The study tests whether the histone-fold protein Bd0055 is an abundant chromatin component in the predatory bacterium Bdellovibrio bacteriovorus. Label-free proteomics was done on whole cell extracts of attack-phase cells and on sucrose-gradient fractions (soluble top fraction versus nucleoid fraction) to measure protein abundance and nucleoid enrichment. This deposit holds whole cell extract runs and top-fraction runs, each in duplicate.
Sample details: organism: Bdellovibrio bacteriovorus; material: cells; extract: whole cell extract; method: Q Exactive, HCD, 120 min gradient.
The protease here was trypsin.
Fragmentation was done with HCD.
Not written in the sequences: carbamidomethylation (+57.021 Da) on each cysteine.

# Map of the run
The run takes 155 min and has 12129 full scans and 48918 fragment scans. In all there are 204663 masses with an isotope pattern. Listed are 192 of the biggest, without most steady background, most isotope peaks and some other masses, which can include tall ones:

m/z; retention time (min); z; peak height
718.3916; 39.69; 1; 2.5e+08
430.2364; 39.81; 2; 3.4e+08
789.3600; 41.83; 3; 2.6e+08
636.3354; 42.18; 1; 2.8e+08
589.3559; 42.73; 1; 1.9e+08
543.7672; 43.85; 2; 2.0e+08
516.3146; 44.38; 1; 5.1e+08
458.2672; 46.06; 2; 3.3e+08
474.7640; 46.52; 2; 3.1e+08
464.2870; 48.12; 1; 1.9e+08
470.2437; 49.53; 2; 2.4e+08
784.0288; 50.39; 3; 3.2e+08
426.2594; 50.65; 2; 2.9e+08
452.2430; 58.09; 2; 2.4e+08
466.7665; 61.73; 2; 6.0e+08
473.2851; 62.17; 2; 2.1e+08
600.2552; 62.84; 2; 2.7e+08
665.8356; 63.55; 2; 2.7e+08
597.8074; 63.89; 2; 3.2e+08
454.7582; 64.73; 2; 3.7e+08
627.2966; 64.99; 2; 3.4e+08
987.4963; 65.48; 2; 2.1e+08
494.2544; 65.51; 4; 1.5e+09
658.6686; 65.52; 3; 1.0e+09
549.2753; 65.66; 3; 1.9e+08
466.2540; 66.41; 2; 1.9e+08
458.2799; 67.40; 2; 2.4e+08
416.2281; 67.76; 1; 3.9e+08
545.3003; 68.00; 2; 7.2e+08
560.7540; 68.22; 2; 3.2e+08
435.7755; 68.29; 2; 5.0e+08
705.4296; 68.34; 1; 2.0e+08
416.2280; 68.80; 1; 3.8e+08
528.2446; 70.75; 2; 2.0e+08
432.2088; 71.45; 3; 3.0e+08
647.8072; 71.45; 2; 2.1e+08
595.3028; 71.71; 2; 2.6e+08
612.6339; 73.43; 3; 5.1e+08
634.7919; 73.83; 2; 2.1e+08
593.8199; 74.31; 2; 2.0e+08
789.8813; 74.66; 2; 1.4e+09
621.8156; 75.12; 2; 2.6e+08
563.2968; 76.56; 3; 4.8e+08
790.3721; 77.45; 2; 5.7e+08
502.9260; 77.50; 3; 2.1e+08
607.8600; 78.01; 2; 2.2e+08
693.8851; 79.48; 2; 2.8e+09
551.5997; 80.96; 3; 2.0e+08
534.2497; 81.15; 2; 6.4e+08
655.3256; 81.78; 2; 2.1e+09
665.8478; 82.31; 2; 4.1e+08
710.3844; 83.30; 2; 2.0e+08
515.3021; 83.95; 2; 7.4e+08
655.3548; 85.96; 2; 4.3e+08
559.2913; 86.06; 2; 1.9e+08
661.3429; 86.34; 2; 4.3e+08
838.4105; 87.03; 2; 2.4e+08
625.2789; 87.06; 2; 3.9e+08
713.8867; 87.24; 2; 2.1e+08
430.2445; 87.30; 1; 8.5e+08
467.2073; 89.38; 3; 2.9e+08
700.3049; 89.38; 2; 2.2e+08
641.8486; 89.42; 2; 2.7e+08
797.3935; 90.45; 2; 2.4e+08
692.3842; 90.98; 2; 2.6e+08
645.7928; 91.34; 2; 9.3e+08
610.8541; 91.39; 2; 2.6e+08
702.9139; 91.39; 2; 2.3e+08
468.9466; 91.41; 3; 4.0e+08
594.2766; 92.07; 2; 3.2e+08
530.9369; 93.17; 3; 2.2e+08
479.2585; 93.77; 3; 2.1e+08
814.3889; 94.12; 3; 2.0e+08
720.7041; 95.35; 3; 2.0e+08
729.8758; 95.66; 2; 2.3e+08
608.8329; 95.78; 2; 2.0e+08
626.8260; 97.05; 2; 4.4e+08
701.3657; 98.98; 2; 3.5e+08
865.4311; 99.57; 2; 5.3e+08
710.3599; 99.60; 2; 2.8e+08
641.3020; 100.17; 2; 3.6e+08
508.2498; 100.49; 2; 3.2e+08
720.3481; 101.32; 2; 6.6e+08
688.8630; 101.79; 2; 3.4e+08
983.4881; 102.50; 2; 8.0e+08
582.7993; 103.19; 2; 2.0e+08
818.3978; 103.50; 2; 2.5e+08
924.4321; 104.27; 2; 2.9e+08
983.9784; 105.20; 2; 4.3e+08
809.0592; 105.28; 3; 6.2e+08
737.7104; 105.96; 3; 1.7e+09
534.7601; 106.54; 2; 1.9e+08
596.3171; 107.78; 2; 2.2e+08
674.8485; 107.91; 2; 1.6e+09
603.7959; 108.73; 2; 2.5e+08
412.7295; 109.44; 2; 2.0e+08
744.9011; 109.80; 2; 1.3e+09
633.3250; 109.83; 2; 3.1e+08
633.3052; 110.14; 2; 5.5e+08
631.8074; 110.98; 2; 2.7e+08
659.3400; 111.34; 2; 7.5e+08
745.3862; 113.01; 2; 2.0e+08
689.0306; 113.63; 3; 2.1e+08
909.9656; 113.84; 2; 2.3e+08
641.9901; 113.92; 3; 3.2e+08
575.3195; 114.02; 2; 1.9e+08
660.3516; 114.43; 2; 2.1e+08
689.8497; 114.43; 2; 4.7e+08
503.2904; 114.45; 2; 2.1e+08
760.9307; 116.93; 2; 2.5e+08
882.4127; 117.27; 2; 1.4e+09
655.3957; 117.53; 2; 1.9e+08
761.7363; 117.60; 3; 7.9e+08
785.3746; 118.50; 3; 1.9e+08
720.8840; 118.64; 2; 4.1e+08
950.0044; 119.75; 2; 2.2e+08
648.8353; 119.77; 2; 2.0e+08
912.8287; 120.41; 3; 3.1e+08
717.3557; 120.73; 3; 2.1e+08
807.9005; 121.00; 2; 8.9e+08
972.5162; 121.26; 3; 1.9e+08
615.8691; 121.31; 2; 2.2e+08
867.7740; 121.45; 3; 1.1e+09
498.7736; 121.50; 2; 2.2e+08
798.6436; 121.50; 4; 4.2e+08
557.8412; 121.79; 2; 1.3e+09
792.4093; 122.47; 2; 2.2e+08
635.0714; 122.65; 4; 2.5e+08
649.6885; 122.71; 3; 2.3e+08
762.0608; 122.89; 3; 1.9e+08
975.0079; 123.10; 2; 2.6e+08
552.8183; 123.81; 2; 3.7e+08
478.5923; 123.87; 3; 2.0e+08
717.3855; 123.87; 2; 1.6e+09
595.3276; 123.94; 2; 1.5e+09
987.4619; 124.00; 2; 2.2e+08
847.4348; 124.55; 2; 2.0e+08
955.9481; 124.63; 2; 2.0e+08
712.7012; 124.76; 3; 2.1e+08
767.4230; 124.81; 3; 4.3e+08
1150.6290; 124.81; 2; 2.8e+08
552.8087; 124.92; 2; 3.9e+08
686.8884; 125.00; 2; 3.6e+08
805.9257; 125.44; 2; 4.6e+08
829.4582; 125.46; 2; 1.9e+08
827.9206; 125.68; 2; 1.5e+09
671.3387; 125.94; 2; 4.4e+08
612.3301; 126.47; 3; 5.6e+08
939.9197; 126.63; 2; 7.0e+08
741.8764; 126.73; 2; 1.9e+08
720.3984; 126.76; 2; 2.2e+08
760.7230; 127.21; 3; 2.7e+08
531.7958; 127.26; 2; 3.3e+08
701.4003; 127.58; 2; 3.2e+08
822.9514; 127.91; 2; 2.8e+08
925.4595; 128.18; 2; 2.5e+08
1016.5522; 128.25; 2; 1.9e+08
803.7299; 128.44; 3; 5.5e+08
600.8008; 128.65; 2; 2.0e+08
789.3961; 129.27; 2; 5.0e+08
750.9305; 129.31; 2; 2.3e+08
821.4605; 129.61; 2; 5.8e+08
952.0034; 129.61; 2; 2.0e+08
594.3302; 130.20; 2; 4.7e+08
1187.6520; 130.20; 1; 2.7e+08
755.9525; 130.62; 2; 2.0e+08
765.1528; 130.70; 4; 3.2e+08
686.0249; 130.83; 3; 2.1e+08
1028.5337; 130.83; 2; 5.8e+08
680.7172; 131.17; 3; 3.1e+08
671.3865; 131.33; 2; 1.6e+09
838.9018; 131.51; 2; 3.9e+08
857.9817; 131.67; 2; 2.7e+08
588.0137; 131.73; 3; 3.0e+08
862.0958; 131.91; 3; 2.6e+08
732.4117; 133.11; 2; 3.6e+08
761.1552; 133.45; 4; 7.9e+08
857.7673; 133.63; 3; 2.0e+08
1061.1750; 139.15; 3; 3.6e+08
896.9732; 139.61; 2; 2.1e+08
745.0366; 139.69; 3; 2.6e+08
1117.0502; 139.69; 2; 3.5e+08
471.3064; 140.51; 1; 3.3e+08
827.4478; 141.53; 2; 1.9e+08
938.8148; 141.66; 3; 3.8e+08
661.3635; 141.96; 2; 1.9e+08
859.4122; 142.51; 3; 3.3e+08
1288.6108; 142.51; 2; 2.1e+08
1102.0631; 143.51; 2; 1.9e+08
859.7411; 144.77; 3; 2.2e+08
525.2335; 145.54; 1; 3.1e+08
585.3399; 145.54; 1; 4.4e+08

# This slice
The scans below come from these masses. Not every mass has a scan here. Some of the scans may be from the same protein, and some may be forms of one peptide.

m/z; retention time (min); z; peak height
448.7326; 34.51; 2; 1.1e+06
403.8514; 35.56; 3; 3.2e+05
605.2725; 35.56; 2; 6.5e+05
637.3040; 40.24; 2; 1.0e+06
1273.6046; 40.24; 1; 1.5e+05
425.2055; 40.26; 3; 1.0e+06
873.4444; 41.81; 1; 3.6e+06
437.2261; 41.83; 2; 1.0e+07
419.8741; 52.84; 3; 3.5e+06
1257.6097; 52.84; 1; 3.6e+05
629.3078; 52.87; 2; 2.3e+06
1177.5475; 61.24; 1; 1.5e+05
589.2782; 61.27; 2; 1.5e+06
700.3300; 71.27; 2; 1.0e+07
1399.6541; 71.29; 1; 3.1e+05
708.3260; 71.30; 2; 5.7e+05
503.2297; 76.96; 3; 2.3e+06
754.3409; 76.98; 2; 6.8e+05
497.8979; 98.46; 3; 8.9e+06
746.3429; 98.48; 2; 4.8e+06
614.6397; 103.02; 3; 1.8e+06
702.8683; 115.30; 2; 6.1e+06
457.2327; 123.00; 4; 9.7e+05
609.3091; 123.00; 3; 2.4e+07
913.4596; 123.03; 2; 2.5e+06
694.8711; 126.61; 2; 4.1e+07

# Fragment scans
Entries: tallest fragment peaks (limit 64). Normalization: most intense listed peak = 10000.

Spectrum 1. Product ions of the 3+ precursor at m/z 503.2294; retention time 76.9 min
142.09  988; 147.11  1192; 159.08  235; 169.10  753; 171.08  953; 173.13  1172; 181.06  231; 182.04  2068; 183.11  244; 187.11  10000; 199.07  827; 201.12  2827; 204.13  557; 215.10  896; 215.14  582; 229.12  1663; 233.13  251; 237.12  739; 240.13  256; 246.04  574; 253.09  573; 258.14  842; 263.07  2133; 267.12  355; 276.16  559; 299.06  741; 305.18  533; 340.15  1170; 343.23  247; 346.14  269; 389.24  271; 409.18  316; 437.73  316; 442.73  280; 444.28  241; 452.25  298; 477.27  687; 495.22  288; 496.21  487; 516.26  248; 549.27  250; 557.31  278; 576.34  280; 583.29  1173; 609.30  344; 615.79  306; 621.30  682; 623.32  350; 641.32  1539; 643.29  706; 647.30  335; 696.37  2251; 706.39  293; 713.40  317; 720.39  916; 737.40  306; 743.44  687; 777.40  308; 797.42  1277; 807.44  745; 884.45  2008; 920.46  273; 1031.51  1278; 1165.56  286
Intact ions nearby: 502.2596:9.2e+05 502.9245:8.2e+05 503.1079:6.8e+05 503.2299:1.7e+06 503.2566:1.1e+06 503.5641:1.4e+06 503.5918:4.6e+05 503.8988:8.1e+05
Fragment matches: y1 (147.11), a2 (187.11), b2 (215.10), y2-H2O (258.14), y2 (276.16), y3 (389.24), internal GVHD (409.18), y8^2 (442.73), internal HDIE (495.22), y9^2 (516.26), y5-H2O (623.32), y5 (641.32), y11^2 (647.30), y7 (797.42), y8 (884.45), y9 (1031.51)
Hits:
#1 DVDM[+15.9949]FSGVHDIEK, 0.99
From: Phosphate-specific transport system accessory protein PhoU (phoU, Q6MP49)
Probable second peptide in the scan: VEISSASHPFFTGK, 3+, precursor 502.92. Ions: y2 (204.13), b2 (229.12), y3 (305.18), y4 (452.25), y6 (696.37), y8 (920.46), y11 (1165.56)

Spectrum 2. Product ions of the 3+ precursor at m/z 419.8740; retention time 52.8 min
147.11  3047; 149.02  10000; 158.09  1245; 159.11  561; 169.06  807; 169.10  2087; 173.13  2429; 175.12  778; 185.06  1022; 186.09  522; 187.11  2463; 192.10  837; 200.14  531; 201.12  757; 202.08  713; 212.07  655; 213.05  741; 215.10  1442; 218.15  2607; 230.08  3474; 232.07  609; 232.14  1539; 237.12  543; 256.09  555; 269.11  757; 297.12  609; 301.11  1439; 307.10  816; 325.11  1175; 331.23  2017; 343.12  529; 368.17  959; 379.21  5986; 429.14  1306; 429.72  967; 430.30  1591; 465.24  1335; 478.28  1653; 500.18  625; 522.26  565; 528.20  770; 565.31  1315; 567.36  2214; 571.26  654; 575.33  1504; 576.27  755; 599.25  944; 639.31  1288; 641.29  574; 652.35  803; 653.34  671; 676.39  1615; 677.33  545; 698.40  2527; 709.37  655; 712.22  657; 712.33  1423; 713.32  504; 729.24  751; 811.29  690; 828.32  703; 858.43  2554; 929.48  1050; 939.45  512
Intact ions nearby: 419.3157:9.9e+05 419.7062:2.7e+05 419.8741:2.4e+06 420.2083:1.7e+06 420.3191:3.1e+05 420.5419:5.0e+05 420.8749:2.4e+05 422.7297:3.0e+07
Fragment matches: y1 (147.11), a2 (187.11), y2-H2O (200.14), y2-NH3 (201.12), b2 (215.10), y2 (218.15), internal DNA (301.11), y3 (331.23), internal MHV (368.17), internal CMH (429.14), y7^2 (429.72), y4 (430.30), y8^2 (465.24), internal ACMH (500.18), y9^2 (522.26), y5 (567.36), y10-NH3^2 (571.26), y6 (698.40), b7-NH3 (811.29), b7 (828.32), y7 (858.43), y8 (929.48)
Hits:
#1 VDNACMHVLAK, 0.99
From: Phosphate-specific transport system accessory protein PhoU (phoU, Q6MP49)
Probable second peptide in the scan: EGSSVFGR, 2+, precursor 419.71. Ions: y1 (175.12), y2 (232.14), y3 (379.21), y4 (478.28), y5 (565.31), y6 (652.35)

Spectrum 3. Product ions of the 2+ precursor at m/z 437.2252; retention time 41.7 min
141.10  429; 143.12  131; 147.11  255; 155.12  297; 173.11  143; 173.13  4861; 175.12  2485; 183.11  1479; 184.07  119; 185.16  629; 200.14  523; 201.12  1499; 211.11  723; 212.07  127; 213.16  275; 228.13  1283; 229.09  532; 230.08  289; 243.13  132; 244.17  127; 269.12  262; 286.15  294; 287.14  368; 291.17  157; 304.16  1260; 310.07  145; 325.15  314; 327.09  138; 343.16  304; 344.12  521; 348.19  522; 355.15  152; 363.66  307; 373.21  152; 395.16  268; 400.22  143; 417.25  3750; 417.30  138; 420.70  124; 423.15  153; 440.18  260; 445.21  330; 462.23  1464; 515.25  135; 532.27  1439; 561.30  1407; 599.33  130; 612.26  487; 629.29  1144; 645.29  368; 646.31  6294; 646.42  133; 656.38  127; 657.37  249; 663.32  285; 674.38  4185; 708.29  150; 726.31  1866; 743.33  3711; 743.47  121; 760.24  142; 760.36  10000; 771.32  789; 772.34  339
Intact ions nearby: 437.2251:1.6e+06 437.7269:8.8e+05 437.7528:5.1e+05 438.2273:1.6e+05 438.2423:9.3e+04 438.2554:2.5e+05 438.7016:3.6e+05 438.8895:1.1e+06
Fragment matches: y1 (175.12), a2 (200.14), b2-NH3 (211.11), b2 (228.13), internal NN (229.09), internal ND (230.08), internal LE (243.13), y2-H2O (286.15), y2-NH3 (287.14), y2 (304.16), b3-NH3 (325.15), internal NDL (343.16), internal NND (344.12), y3-NH3 (400.22), y3 (417.25), b4-NH3 (440.18), y4 (532.27), y5-NH3 (629.29), y5 (646.31), y6-NH3 (743.33), y6 (760.36)
Hits:
#1 INNDLER, 0.99
From: Phosphate-specific transport system accessory protein PhoU (phoU, Q6MP49)

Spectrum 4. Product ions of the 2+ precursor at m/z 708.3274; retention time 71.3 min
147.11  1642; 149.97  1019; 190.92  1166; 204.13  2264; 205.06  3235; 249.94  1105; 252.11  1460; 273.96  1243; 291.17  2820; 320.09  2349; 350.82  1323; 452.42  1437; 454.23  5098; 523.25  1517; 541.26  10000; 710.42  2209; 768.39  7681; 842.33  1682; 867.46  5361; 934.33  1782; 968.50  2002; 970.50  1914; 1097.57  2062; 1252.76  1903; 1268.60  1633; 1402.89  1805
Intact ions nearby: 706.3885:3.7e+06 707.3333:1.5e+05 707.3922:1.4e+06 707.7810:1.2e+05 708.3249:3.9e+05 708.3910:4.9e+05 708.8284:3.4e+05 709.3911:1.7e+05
Fragment matches: y1 (147.11), y2 (204.13), b2 (205.06), y3 (291.17), b3 (320.09), y4 (454.23), y5-H2O (523.25), y5 (541.26), y7 (768.39), y8 (867.46), y9 (968.50), y12 (1268.60)
Hits:
#1 M[+15.9949]GDQTVNISYSGK, 0.99
From: Phosphate-specific transport system accessory protein PhoU (phoU, Q6MP49)

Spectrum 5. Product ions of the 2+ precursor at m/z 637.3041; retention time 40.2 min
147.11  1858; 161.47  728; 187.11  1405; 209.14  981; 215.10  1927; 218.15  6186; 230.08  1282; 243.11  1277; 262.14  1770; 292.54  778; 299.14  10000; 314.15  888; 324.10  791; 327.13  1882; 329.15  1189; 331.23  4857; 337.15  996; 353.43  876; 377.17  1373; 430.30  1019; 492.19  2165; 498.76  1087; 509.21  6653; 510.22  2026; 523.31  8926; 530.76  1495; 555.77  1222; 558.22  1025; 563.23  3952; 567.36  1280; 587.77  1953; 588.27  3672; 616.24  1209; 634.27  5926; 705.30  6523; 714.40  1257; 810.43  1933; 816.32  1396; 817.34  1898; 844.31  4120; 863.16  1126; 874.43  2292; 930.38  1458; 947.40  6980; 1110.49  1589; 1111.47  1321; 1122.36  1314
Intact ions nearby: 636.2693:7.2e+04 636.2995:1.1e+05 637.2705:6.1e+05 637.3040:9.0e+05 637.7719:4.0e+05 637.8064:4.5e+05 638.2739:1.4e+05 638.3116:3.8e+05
Against scan 2, this peptide measures about 15.99 Da heavier. The peaks in common include scan 2's b2, y1, y2, y3, y4 and y5. Shifted by that mass: scan 2's b7 to 844.31, y6 to 714.40, y7 to 874.43.
Fragment matches: y1 (147.11), a2 (187.11), b2 (215.10), y2 (218.15), b3 (329.15), y3 (331.23), y4 (430.30), y10-CH4SO^2 (555.77), y5 (567.36), y10^2 (587.77), y6 (714.40), y7-CH4SO (810.43), b7 (844.31), y7 (874.43)
Hits:
#1 VDNACM[+15.9949]HVLAK, 0.99
From: Phosphate-specific transport system accessory protein PhoU (phoU, Q6MP49)
Probable second peptide in the scan: YYNQAAADDDK, 2+, precursor 637.27. Ions: y2 (262.14), b2 (327.13), y3 (377.17), y4 (492.19), y5 (563.23), y6 (634.27), y9 (947.40)

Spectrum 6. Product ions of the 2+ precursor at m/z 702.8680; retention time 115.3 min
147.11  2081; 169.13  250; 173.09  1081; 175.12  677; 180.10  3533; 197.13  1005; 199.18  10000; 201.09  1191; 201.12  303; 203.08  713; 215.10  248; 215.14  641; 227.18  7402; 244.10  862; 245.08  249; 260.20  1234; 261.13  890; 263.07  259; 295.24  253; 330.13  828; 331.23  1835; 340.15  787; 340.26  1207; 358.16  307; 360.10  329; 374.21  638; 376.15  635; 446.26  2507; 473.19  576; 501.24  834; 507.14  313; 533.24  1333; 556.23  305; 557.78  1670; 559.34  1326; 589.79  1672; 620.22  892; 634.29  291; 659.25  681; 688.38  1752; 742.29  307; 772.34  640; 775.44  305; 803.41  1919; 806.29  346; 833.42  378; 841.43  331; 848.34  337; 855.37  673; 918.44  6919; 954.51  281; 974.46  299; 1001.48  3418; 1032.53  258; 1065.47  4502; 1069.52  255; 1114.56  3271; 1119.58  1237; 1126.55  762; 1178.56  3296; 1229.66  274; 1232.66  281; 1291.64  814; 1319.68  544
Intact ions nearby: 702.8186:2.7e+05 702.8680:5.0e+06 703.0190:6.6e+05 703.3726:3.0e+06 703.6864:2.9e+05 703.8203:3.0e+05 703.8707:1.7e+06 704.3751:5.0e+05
Fragment matches: y1 (147.11), a2 (199.18), b2 (227.18), internal DE (245.08), y2 (260.20), internal LM[+15.9949] (261.13), internal M[+15.9949]D (263.07), y3 (331.23), internal DEI-H2O (340.15), b3 (340.26), internal DEI (358.16), internal DDE (360.10), internal LLM[+15.9949] (374.21), internal LM[+15.9949]D (376.15), y4 (446.26), internal DDEI (473.19), y9-CH4SO^2 (501.24), internal M[+15.9949]DDE (507.14), y9^2 (533.24), y10-CH4SO^2 (557.78), y5 (559.34), y10^2 (589.79), y6 (688.38), y7 (803.41), y8 (918.44), y9-CH4SO (1001.48), y9 (1065.47), y10-CH4SO (1114.56), y10 (1178.56), y11 (1291.64)
Hits:
#1 ILLM[+15.9949]DDEIDALK, 0.99
From: Phosphate-specific transport system accessory protein PhoU (phoU, Q6MP49)
Probable second peptide in the scan: AEEIDVMSLSAADRPFVEK, 3+, precursor 703.02. Ions: b2 (201.09), b3 (330.13), y6 (775.44), y10 (1119.58), y11 (1232.66)

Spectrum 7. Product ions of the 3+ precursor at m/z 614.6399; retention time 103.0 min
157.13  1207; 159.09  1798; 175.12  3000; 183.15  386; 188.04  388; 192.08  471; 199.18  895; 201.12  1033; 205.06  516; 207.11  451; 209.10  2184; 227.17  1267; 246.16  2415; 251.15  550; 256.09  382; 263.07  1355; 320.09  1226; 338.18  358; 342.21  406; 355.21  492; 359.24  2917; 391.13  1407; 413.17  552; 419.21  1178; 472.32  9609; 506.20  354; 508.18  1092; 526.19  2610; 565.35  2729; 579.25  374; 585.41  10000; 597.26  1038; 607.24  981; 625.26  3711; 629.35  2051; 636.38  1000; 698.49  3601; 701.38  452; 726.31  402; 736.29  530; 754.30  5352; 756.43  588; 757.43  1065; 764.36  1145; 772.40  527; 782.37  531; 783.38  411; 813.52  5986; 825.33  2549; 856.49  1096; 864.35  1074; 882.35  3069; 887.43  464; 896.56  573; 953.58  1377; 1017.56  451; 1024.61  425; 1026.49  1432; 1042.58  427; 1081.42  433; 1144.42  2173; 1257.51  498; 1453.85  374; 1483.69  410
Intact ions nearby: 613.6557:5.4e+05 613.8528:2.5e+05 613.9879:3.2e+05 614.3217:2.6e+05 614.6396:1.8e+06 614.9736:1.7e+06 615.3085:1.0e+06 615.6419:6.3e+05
Fragment matches: y1 (175.12), internal LI-CO (199.18), internal GM[+15.9949] (205.06), b2 (209.10), internal LI (227.17), y2 (246.16), internal M[+15.9949]D (263.07), internal GM[+15.9949]D (320.09), y3-NH3 (342.21), y3 (359.24), internal AGM[+15.9949]D (391.13), b8^2 (413.17), y4 (472.32), b10-H2O^2 (506.20), b5-H2O (508.18), b5 (526.19), y5 (585.41), a6 (597.26), b6-H2O (607.24), b6 (625.26), y6 (698.49), a7 (726.31), b7-H2O (736.29), b7 (754.30), y7 (813.52), b8 (825.33), b9-H2O (864.35), b9 (882.35), y8-CH4SO (896.56), y10-CH4SO (1024.61), b11 (1144.42), b12 (1257.51)
Hits:
#1 AHSDDVEAGM[+15.9949]DLILIAR, 0.99
From: Phosphate-specific transport system accessory protein PhoU (phoU, Q6MP49)

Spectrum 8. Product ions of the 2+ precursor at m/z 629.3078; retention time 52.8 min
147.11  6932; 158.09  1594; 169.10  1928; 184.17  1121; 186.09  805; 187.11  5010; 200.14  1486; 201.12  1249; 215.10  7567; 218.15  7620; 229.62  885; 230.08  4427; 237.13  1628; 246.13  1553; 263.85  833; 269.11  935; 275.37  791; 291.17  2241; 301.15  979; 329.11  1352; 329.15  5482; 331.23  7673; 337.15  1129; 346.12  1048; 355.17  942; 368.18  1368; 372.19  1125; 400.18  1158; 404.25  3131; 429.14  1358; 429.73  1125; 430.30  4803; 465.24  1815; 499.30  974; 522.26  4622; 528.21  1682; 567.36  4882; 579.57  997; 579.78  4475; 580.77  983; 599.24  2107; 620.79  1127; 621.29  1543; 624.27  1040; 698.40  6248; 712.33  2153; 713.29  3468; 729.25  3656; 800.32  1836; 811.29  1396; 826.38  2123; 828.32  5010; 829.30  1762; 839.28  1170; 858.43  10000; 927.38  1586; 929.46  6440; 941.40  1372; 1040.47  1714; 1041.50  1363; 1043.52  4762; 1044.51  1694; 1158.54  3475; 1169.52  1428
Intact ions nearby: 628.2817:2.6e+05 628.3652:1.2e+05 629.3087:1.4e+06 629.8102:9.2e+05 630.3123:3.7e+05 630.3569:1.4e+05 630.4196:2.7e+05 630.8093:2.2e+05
The same neutral mass as scan 2, in a different charge state and at about the same time. Shared peaks include that scan's y4, y5, y6, y7, y7^2, y8, y8^2 and y9^2.
Fragment matches: y1 (147.11), internal NA-CO (158.09), internal NA (186.09), a2 (187.11), y2-H2O (200.14), y2-NH3 (201.12), b2 (215.10), y2 (218.15), internal DN (230.08), internal HV (237.13), internal MH (269.11), a3 (301.15), b3 (329.15), y3 (331.23), internal NAC (346.12), internal MHV (368.18), a4 (372.19), b4 (400.18), internal CMH (429.14), y7^2 (429.73), y4 (430.30), y8^2 (465.24), y9^2 (522.26), internal CMHV (528.21), y5 (567.36), y10^2 (579.78), p-NH3^2 (620.79), p-NH3^2 M+1 (621.29), y6 (698.40), a7 (800.32), b7-NH3 (811.29), b7 (828.32), y7 (858.43), b8 (927.38), y8 (929.46), b9 (1040.47), y9 (1043.52), y10 (1158.54)
Hits:
#1 VDNACMHVLAK, 0.99
From: Phosphate-specific transport system accessory protein PhoU (phoU, Q6MP49)

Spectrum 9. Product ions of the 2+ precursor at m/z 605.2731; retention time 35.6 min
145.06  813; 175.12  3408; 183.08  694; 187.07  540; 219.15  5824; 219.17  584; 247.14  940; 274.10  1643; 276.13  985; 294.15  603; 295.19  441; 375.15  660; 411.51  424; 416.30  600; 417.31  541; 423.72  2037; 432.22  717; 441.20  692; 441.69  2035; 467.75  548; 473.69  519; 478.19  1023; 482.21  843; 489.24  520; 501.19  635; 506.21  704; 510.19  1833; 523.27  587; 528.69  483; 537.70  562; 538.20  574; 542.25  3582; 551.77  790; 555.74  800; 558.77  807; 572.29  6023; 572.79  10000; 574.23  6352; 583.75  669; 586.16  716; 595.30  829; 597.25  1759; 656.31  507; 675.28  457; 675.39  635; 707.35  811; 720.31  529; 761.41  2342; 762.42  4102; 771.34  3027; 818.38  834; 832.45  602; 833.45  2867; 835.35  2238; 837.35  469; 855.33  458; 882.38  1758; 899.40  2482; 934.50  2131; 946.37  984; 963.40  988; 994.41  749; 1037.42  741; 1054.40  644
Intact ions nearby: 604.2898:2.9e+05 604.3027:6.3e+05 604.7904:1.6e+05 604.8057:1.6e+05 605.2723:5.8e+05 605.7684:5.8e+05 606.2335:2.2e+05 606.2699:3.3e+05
Fragment matches: a2 (219.15), b2 (247.14), y2 (294.15), y8-NH3^2 (473.69), y8^2 (482.21), y9^2 (555.74), y6 (720.31), y7-CH4SO (771.34), y7 (835.35), y8-CH4SO (899.40), y8-NH3 (946.37), y8 (963.40)
Hits:
#1 VFQDAM[+15.9949]AHM[+15.9949]K, 0.90
From: Phosphate-specific transport system accessory protein PhoU (phoU, Q6MP49)
Probable second peptide in the scan: SGETASEELRK, 2+, precursor 603.80. Ions: b2 (145.06), b3 (274.10), b4 (375.15), y3 (416.30), y6 (761.41), y7 (832.45)

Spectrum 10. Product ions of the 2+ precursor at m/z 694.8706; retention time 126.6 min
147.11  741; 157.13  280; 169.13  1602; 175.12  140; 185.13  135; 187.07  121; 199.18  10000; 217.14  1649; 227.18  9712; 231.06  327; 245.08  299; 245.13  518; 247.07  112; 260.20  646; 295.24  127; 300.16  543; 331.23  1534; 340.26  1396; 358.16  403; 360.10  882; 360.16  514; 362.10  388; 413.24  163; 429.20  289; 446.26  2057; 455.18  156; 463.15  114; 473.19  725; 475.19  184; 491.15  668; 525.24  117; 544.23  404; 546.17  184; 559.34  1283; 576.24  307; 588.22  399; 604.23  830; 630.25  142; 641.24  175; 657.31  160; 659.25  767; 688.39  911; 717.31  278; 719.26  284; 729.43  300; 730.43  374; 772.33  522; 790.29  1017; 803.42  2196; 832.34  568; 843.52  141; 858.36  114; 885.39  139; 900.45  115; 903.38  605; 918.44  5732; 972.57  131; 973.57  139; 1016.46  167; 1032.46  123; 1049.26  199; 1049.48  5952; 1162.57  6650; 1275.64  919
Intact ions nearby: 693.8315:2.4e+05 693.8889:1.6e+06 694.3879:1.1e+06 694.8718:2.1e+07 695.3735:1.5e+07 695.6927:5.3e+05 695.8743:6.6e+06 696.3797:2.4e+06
Against scan 6, the neutral mass is about 15.99 Da lighter. The peaks in common include that scan's y1, y2, y3, y4, y5, y6, y7 and y8. Shifted by that mass, divided by the ion's charge: that scan's y9 to 1049.48, y9^2 to 525.24, y10 to 1162.57, y11 to 1275.64.
Fragment matches: y1 (147.11), internal AL-CO (157.13), internal AL (185.13), internal DA (187.07), a2 (199.18), internal LM-CO (217.14), b2 (227.18), internal DD (231.06), internal DE (245.08), internal LM (245.13), internal MD (247.07), y2 (260.20), internal IDA (300.16), y3 (331.23), b3 (340.26), internal DEI (358.16), internal DDE (360.10), internal LMD (360.16), internal MDD (362.10), internal IDAL (413.24), internal EIDA (429.20), y4 (446.26), internal DDEI (473.19), internal LMDD (475.19), internal MDDE (491.15), y9^2 (525.24), y5 (559.34), y6 (688.39), y7 (803.42), y8 (918.44), y9-NH3 (1032.46), y9 (1049.48), y10 (1162.57), y11 (1275.64)
Hits:
#1 ILLMDDEIDALK, 0.99
From: Phosphate-specific transport system accessory protein PhoU (phoU, Q6MP49)

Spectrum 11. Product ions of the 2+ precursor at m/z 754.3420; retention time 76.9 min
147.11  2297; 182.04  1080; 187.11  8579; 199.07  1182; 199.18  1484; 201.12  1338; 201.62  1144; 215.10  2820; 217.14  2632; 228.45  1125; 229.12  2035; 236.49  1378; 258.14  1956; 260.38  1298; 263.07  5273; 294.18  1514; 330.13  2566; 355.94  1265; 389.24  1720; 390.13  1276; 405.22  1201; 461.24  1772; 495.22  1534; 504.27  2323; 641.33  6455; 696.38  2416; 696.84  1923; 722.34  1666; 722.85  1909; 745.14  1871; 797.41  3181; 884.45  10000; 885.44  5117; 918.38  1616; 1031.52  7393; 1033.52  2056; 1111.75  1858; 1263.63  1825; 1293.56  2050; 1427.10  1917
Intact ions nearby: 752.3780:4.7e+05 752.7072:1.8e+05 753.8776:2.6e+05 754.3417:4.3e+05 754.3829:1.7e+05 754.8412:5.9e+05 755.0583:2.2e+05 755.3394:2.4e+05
The same neutral mass as scan 1, at another charge and at about the same time. The peaks in common include scan 1's b2, y1, y3, y5, y7, y8 and y9.
Fragment matches: y1 (147.11), a2 (187.11), b2 (215.10), internal DI (229.12), y2-H2O (258.14), internal DM[+15.9949] (263.07), b3 (330.13), y3 (389.24), internal HDIE (495.22), y4 (504.27), y5 (641.33), p-CH4SO^2 (722.34), y7 (797.41), y8 (884.45), y9 (1031.52)
Hits:
#1 DVDM[+15.9949]FSGVHDIEK, 0.99
From: Phosphate-specific transport system accessory protein PhoU (phoU, Q6MP49)

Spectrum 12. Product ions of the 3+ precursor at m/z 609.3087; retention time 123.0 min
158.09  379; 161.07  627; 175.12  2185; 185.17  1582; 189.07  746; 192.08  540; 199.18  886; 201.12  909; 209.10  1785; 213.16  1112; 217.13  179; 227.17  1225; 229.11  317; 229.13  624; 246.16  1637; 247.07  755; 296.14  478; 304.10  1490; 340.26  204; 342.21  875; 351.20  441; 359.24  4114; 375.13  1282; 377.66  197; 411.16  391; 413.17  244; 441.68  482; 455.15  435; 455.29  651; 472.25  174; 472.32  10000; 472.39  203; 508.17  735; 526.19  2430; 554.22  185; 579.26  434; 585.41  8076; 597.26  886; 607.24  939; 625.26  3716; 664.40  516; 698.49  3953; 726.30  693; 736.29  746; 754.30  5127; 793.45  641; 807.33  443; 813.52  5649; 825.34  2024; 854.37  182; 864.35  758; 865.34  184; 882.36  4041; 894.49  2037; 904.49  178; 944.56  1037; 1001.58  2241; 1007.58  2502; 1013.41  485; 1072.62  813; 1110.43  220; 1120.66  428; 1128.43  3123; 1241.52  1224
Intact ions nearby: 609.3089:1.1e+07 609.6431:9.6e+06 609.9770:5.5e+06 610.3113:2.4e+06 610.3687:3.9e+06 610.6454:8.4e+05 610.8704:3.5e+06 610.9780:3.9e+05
Against scan 7, this peptide measures about 15.99 Da lighter. The peaks in common include scan 7's b9, y1, y2, y3, y4, y5, y6 and y7. Moved by the same mass: that scan's b11 to 1128.43, b12 to 1241.52.
Fragment matches: y1-NH3 (158.09), internal GM-CO (161.07), y1 (175.12), internal GM (189.07), internal LI-CO (199.18), b2 (209.10), internal LI (227.17), y2-NH3 (229.13), y2 (246.16), internal MD (247.07), b3 (296.14), internal GMD (304.10), internal LIL (340.26), y3 (359.24), internal AGMD (375.13), b7^2 (377.66), b4 (411.16), b8^2 (413.17), b9^2 (441.68), internal HSDD (455.15), y4-NH3 (455.29), y4 (472.32), b5-H2O (508.17), b5 (526.19), y5 (585.41), a6 (597.26), b6-H2O (607.24), b6 (625.26), y6 (698.49), b7-H2O (736.29), b7 (754.30), b8-H2O (807.33), y7 (813.52), b8 (825.34), a9 (854.37), b9-H2O (864.35), b9 (882.36), y8 (944.56), y9 (1001.58), b10 (1013.41), y10 (1072.62), b11 (1128.43), b12 (1241.52)
Hits:
#1 AHSDDVEAGMDLILIAR, 0.99
From: Phosphate-specific transport system accessory protein PhoU (phoU, Q6MP49)

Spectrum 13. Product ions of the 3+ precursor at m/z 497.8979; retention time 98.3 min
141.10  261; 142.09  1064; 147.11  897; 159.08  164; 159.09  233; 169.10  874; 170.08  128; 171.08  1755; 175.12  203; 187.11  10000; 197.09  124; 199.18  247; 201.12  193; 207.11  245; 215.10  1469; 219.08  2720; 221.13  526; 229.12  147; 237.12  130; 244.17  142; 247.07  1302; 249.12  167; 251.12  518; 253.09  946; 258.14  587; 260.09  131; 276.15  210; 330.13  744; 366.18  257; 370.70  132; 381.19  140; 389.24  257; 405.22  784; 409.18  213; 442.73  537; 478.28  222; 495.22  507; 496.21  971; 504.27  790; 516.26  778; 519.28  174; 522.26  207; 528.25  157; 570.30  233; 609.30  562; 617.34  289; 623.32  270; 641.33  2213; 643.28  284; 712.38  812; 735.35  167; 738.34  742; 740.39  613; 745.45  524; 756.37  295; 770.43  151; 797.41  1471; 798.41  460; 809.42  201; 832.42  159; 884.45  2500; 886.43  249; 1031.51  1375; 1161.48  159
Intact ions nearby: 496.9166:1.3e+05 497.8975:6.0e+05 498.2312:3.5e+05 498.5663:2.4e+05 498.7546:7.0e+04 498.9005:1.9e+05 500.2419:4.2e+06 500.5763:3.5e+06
Relative to scan 1, the neutral mass is about 15.99 Da lighter. Shared peaks include scan 1's y2, y3, y5, y7, y8, y8^2, y9 and y9^2.
Fragment matches: y1 (147.11), a2 (187.11), b2-H2O (197.09), internal DI-CO (201.12), b2 (215.10), internal DM-CO (219.08), internal DI (229.12), internal DM (247.07), internal HD (253.09), y2-H2O (258.14), y2 (276.15), b3 (330.13), internal HDI (366.18), y6^2 (370.70), internal SGVH (381.19), y3 (389.24), internal GVHD (409.18), y8^2 (442.73), internal HDIE (495.22), y4 (504.27), y9^2 (516.26), y5-H2O (623.32), y5 (641.33), y6 (740.39), y7 (797.41), y8 (884.45), y9 (1031.51)
Hits:
#1 DVDMFSGVHDIEK, 0.99
From: Phosphate-specific transport system accessory protein PhoU (phoU, Q6MP49)

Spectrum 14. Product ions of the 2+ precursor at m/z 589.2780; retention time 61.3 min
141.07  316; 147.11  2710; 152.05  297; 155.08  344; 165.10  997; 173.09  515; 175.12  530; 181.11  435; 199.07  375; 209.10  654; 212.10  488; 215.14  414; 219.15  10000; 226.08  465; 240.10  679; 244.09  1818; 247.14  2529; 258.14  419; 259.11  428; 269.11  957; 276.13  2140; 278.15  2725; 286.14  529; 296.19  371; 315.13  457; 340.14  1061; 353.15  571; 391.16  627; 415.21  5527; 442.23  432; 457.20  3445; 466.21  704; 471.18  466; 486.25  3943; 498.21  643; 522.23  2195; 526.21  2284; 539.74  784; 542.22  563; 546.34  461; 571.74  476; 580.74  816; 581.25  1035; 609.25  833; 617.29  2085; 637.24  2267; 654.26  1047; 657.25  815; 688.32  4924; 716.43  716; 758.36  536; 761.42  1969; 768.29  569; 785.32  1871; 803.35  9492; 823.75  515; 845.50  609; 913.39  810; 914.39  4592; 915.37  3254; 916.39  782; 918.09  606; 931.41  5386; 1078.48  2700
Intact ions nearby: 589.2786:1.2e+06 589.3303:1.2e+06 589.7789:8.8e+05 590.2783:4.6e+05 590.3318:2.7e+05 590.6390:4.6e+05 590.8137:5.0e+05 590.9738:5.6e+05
Relative to scan 9, the neutral mass is about 31.99 Da lighter. Shared peaks include that scan's b2. Shifted by that mass, divided by the ion's charge: that scan's y6 to 688.32, y7 to 803.35, y8 to 931.41, y8^2 to 466.21, y9^2 to 539.74.
Fragment matches: y1 (147.11), internal AH-CO (181.11), internal AH (209.10), a2 (219.15), internal QD (244.09), b2 (247.14), internal HM (269.11), internal FQ (276.13), y2 (278.15), internal QDA (315.13), internal MAH (340.14), y3 (415.21), y8-H2O^2 (457.20), y8^2 (466.21), internal MAHM (471.18), y4 (486.25), y9^2 (539.74), y5 (617.29), y6 (688.32), y7 (803.35), y8-H2O (913.39), y8-NH3 (914.39), y8 (931.41), y9 (1078.48)
Hits:
#1 VFQDAMAHMK, 0.99
From: Phosphate-specific transport system accessory protein PhoU (phoU, Q6MP49)

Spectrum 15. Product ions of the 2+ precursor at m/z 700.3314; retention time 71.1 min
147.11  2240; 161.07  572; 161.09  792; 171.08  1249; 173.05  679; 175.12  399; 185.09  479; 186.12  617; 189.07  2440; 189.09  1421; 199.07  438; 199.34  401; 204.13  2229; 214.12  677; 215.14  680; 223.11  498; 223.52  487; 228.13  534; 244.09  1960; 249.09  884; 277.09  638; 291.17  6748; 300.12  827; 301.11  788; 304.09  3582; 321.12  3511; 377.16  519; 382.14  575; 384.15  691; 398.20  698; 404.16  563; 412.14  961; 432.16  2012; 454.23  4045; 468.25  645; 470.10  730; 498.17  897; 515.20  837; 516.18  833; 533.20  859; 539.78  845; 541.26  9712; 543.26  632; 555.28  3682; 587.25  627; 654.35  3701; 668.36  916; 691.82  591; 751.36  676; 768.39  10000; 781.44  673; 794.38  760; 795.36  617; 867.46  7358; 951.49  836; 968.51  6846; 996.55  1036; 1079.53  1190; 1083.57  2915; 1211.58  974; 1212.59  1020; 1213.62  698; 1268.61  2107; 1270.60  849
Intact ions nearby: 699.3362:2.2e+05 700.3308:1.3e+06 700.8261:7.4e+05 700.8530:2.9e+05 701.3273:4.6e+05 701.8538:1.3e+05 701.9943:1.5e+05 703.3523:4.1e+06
Compared with scan 4, this peptide measures about 15.99 Da lighter. Recurring here: scan 4's y2, y3, y4, y5, y7, y8, y9 and y12. Moved by the same mass: that scan's b2 to 189.07, b3 to 304.09.
Fragment matches: y1 (147.11), a2 (161.07), internal GD (173.05), y2-H2O (186.12), b2 (189.07), y2 (204.13), internal VN (214.12), internal NI (228.13), internal DQ (244.09), y3 (291.17), internal GDQ (301.11), b3 (304.09), a4 (404.16), b4 (432.16), y4 (454.23), b5-H2O (515.20), b5-NH3 (516.18), b5 (533.20), y10-H2O^2 (539.78), y5 (541.26), y6 (654.35), p-NH3^2 (691.82), y7-NH3 (751.36), y7 (768.39), y8 (867.46), y9-NH3 (951.49), y9 (968.51), y10-NH3 (1079.53), y11 (1211.58), y12 (1268.61)
Hits:
#1 MGDQTVNISYSGK, 0.99
From: Phosphate-specific transport system accessory protein PhoU (phoU, Q6MP49)

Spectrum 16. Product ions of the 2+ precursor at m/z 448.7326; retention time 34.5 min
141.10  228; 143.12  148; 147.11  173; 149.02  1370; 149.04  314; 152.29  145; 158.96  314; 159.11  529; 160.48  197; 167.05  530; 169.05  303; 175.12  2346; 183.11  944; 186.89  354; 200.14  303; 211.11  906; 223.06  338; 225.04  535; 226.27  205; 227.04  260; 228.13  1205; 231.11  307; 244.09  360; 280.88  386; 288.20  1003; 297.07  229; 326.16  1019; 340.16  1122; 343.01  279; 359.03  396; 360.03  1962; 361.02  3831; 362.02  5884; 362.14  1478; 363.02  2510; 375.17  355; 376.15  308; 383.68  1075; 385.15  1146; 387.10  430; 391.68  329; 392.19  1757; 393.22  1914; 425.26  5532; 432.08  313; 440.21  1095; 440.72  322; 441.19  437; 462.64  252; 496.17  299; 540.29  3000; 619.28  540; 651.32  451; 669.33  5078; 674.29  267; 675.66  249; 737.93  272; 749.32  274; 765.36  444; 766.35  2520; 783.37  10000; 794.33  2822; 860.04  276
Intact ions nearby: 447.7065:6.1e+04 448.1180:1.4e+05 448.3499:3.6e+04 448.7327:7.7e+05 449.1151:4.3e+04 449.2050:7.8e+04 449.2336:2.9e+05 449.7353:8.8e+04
Fragment matches: y1 (175.12), a2 (200.14), b2-NH3 (211.11), b2 (228.13), internal NE (244.09), y2 (288.20), y5-H2O^2 (326.16), y6-NH3^2 (383.68), y6^2 (392.19), y3 (425.26), internal NEDH (496.17), y4 (540.29), y5-H2O (651.32), y5 (669.33), y6-H2O (765.36), y6-NH3 (766.35), y6 (783.37)
Hits:
#1 INEDHIR, 0.99
From: Phosphate-specific transport system accessory protein PhoU (phoU, Q6MP49)

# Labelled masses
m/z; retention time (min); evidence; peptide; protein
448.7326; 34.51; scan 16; INEDHIR; phoU
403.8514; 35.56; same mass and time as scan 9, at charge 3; VFQDAM[+15.9949]AHM[+15.9949]K; phoU
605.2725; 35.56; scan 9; VFQDAM[+15.9949]AHM[+15.9949]K; phoU
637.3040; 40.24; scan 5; VDNACM[+15.9949]HVLAK; phoU
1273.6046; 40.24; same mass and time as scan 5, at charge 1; VDNACM[+15.9949]HVLAK; phoU
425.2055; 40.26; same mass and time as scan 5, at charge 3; VDNACM[+15.9949]HVLAK; phoU
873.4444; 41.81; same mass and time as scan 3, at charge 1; INNDLER; phoU
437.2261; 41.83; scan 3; INNDLER; phoU
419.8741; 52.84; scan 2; VDNACMHVLAK; phoU
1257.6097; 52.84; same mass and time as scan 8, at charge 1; VDNACMHVLAK; phoU
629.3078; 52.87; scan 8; VDNACMHVLAK; phoU
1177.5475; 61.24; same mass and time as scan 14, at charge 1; VFQDAMAHMK; phoU
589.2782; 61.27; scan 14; VFQDAMAHMK; phoU
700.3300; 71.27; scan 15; MGDQTVNISYSGK; phoU
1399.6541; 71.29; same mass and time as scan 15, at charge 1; MGDQTVNISYSGK; phoU
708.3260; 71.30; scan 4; M[+15.9949]GDQTVNISYSGK; phoU
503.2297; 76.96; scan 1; DVDM[+15.9949]FSGVHDIEK; phoU
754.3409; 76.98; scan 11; DVDM[+15.9949]FSGVHDIEK; phoU
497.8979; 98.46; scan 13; DVDMFSGVHDIEK; phoU
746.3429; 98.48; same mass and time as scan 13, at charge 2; DVDMFSGVHDIEK; phoU
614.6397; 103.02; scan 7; AHSDDVEAGM[+15.9949]DLILIAR; phoU
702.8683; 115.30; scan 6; ILLM[+15.9949]DDEIDALK; phoU
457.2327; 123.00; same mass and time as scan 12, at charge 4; AHSDDVEAGMDLILIAR; phoU
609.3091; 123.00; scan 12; AHSDDVEAGMDLILIAR; phoU
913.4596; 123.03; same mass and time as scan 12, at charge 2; AHSDDVEAGMDLILIAR; phoU
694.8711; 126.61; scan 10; ILLMDDEIDALK; phoU

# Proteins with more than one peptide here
- Scans 1, 2, 3, 4, 5, 6, 7, 8, 9, 10, 11, 12, 13, 14, 15 and 16: 8 peptides of Phosphate-specific transport system accessory protein PhoU (phoU, Q6MP49). These scans cover residues 41-53, 55-72, 89-108, 152-163 and 166-192 of its 224 residues.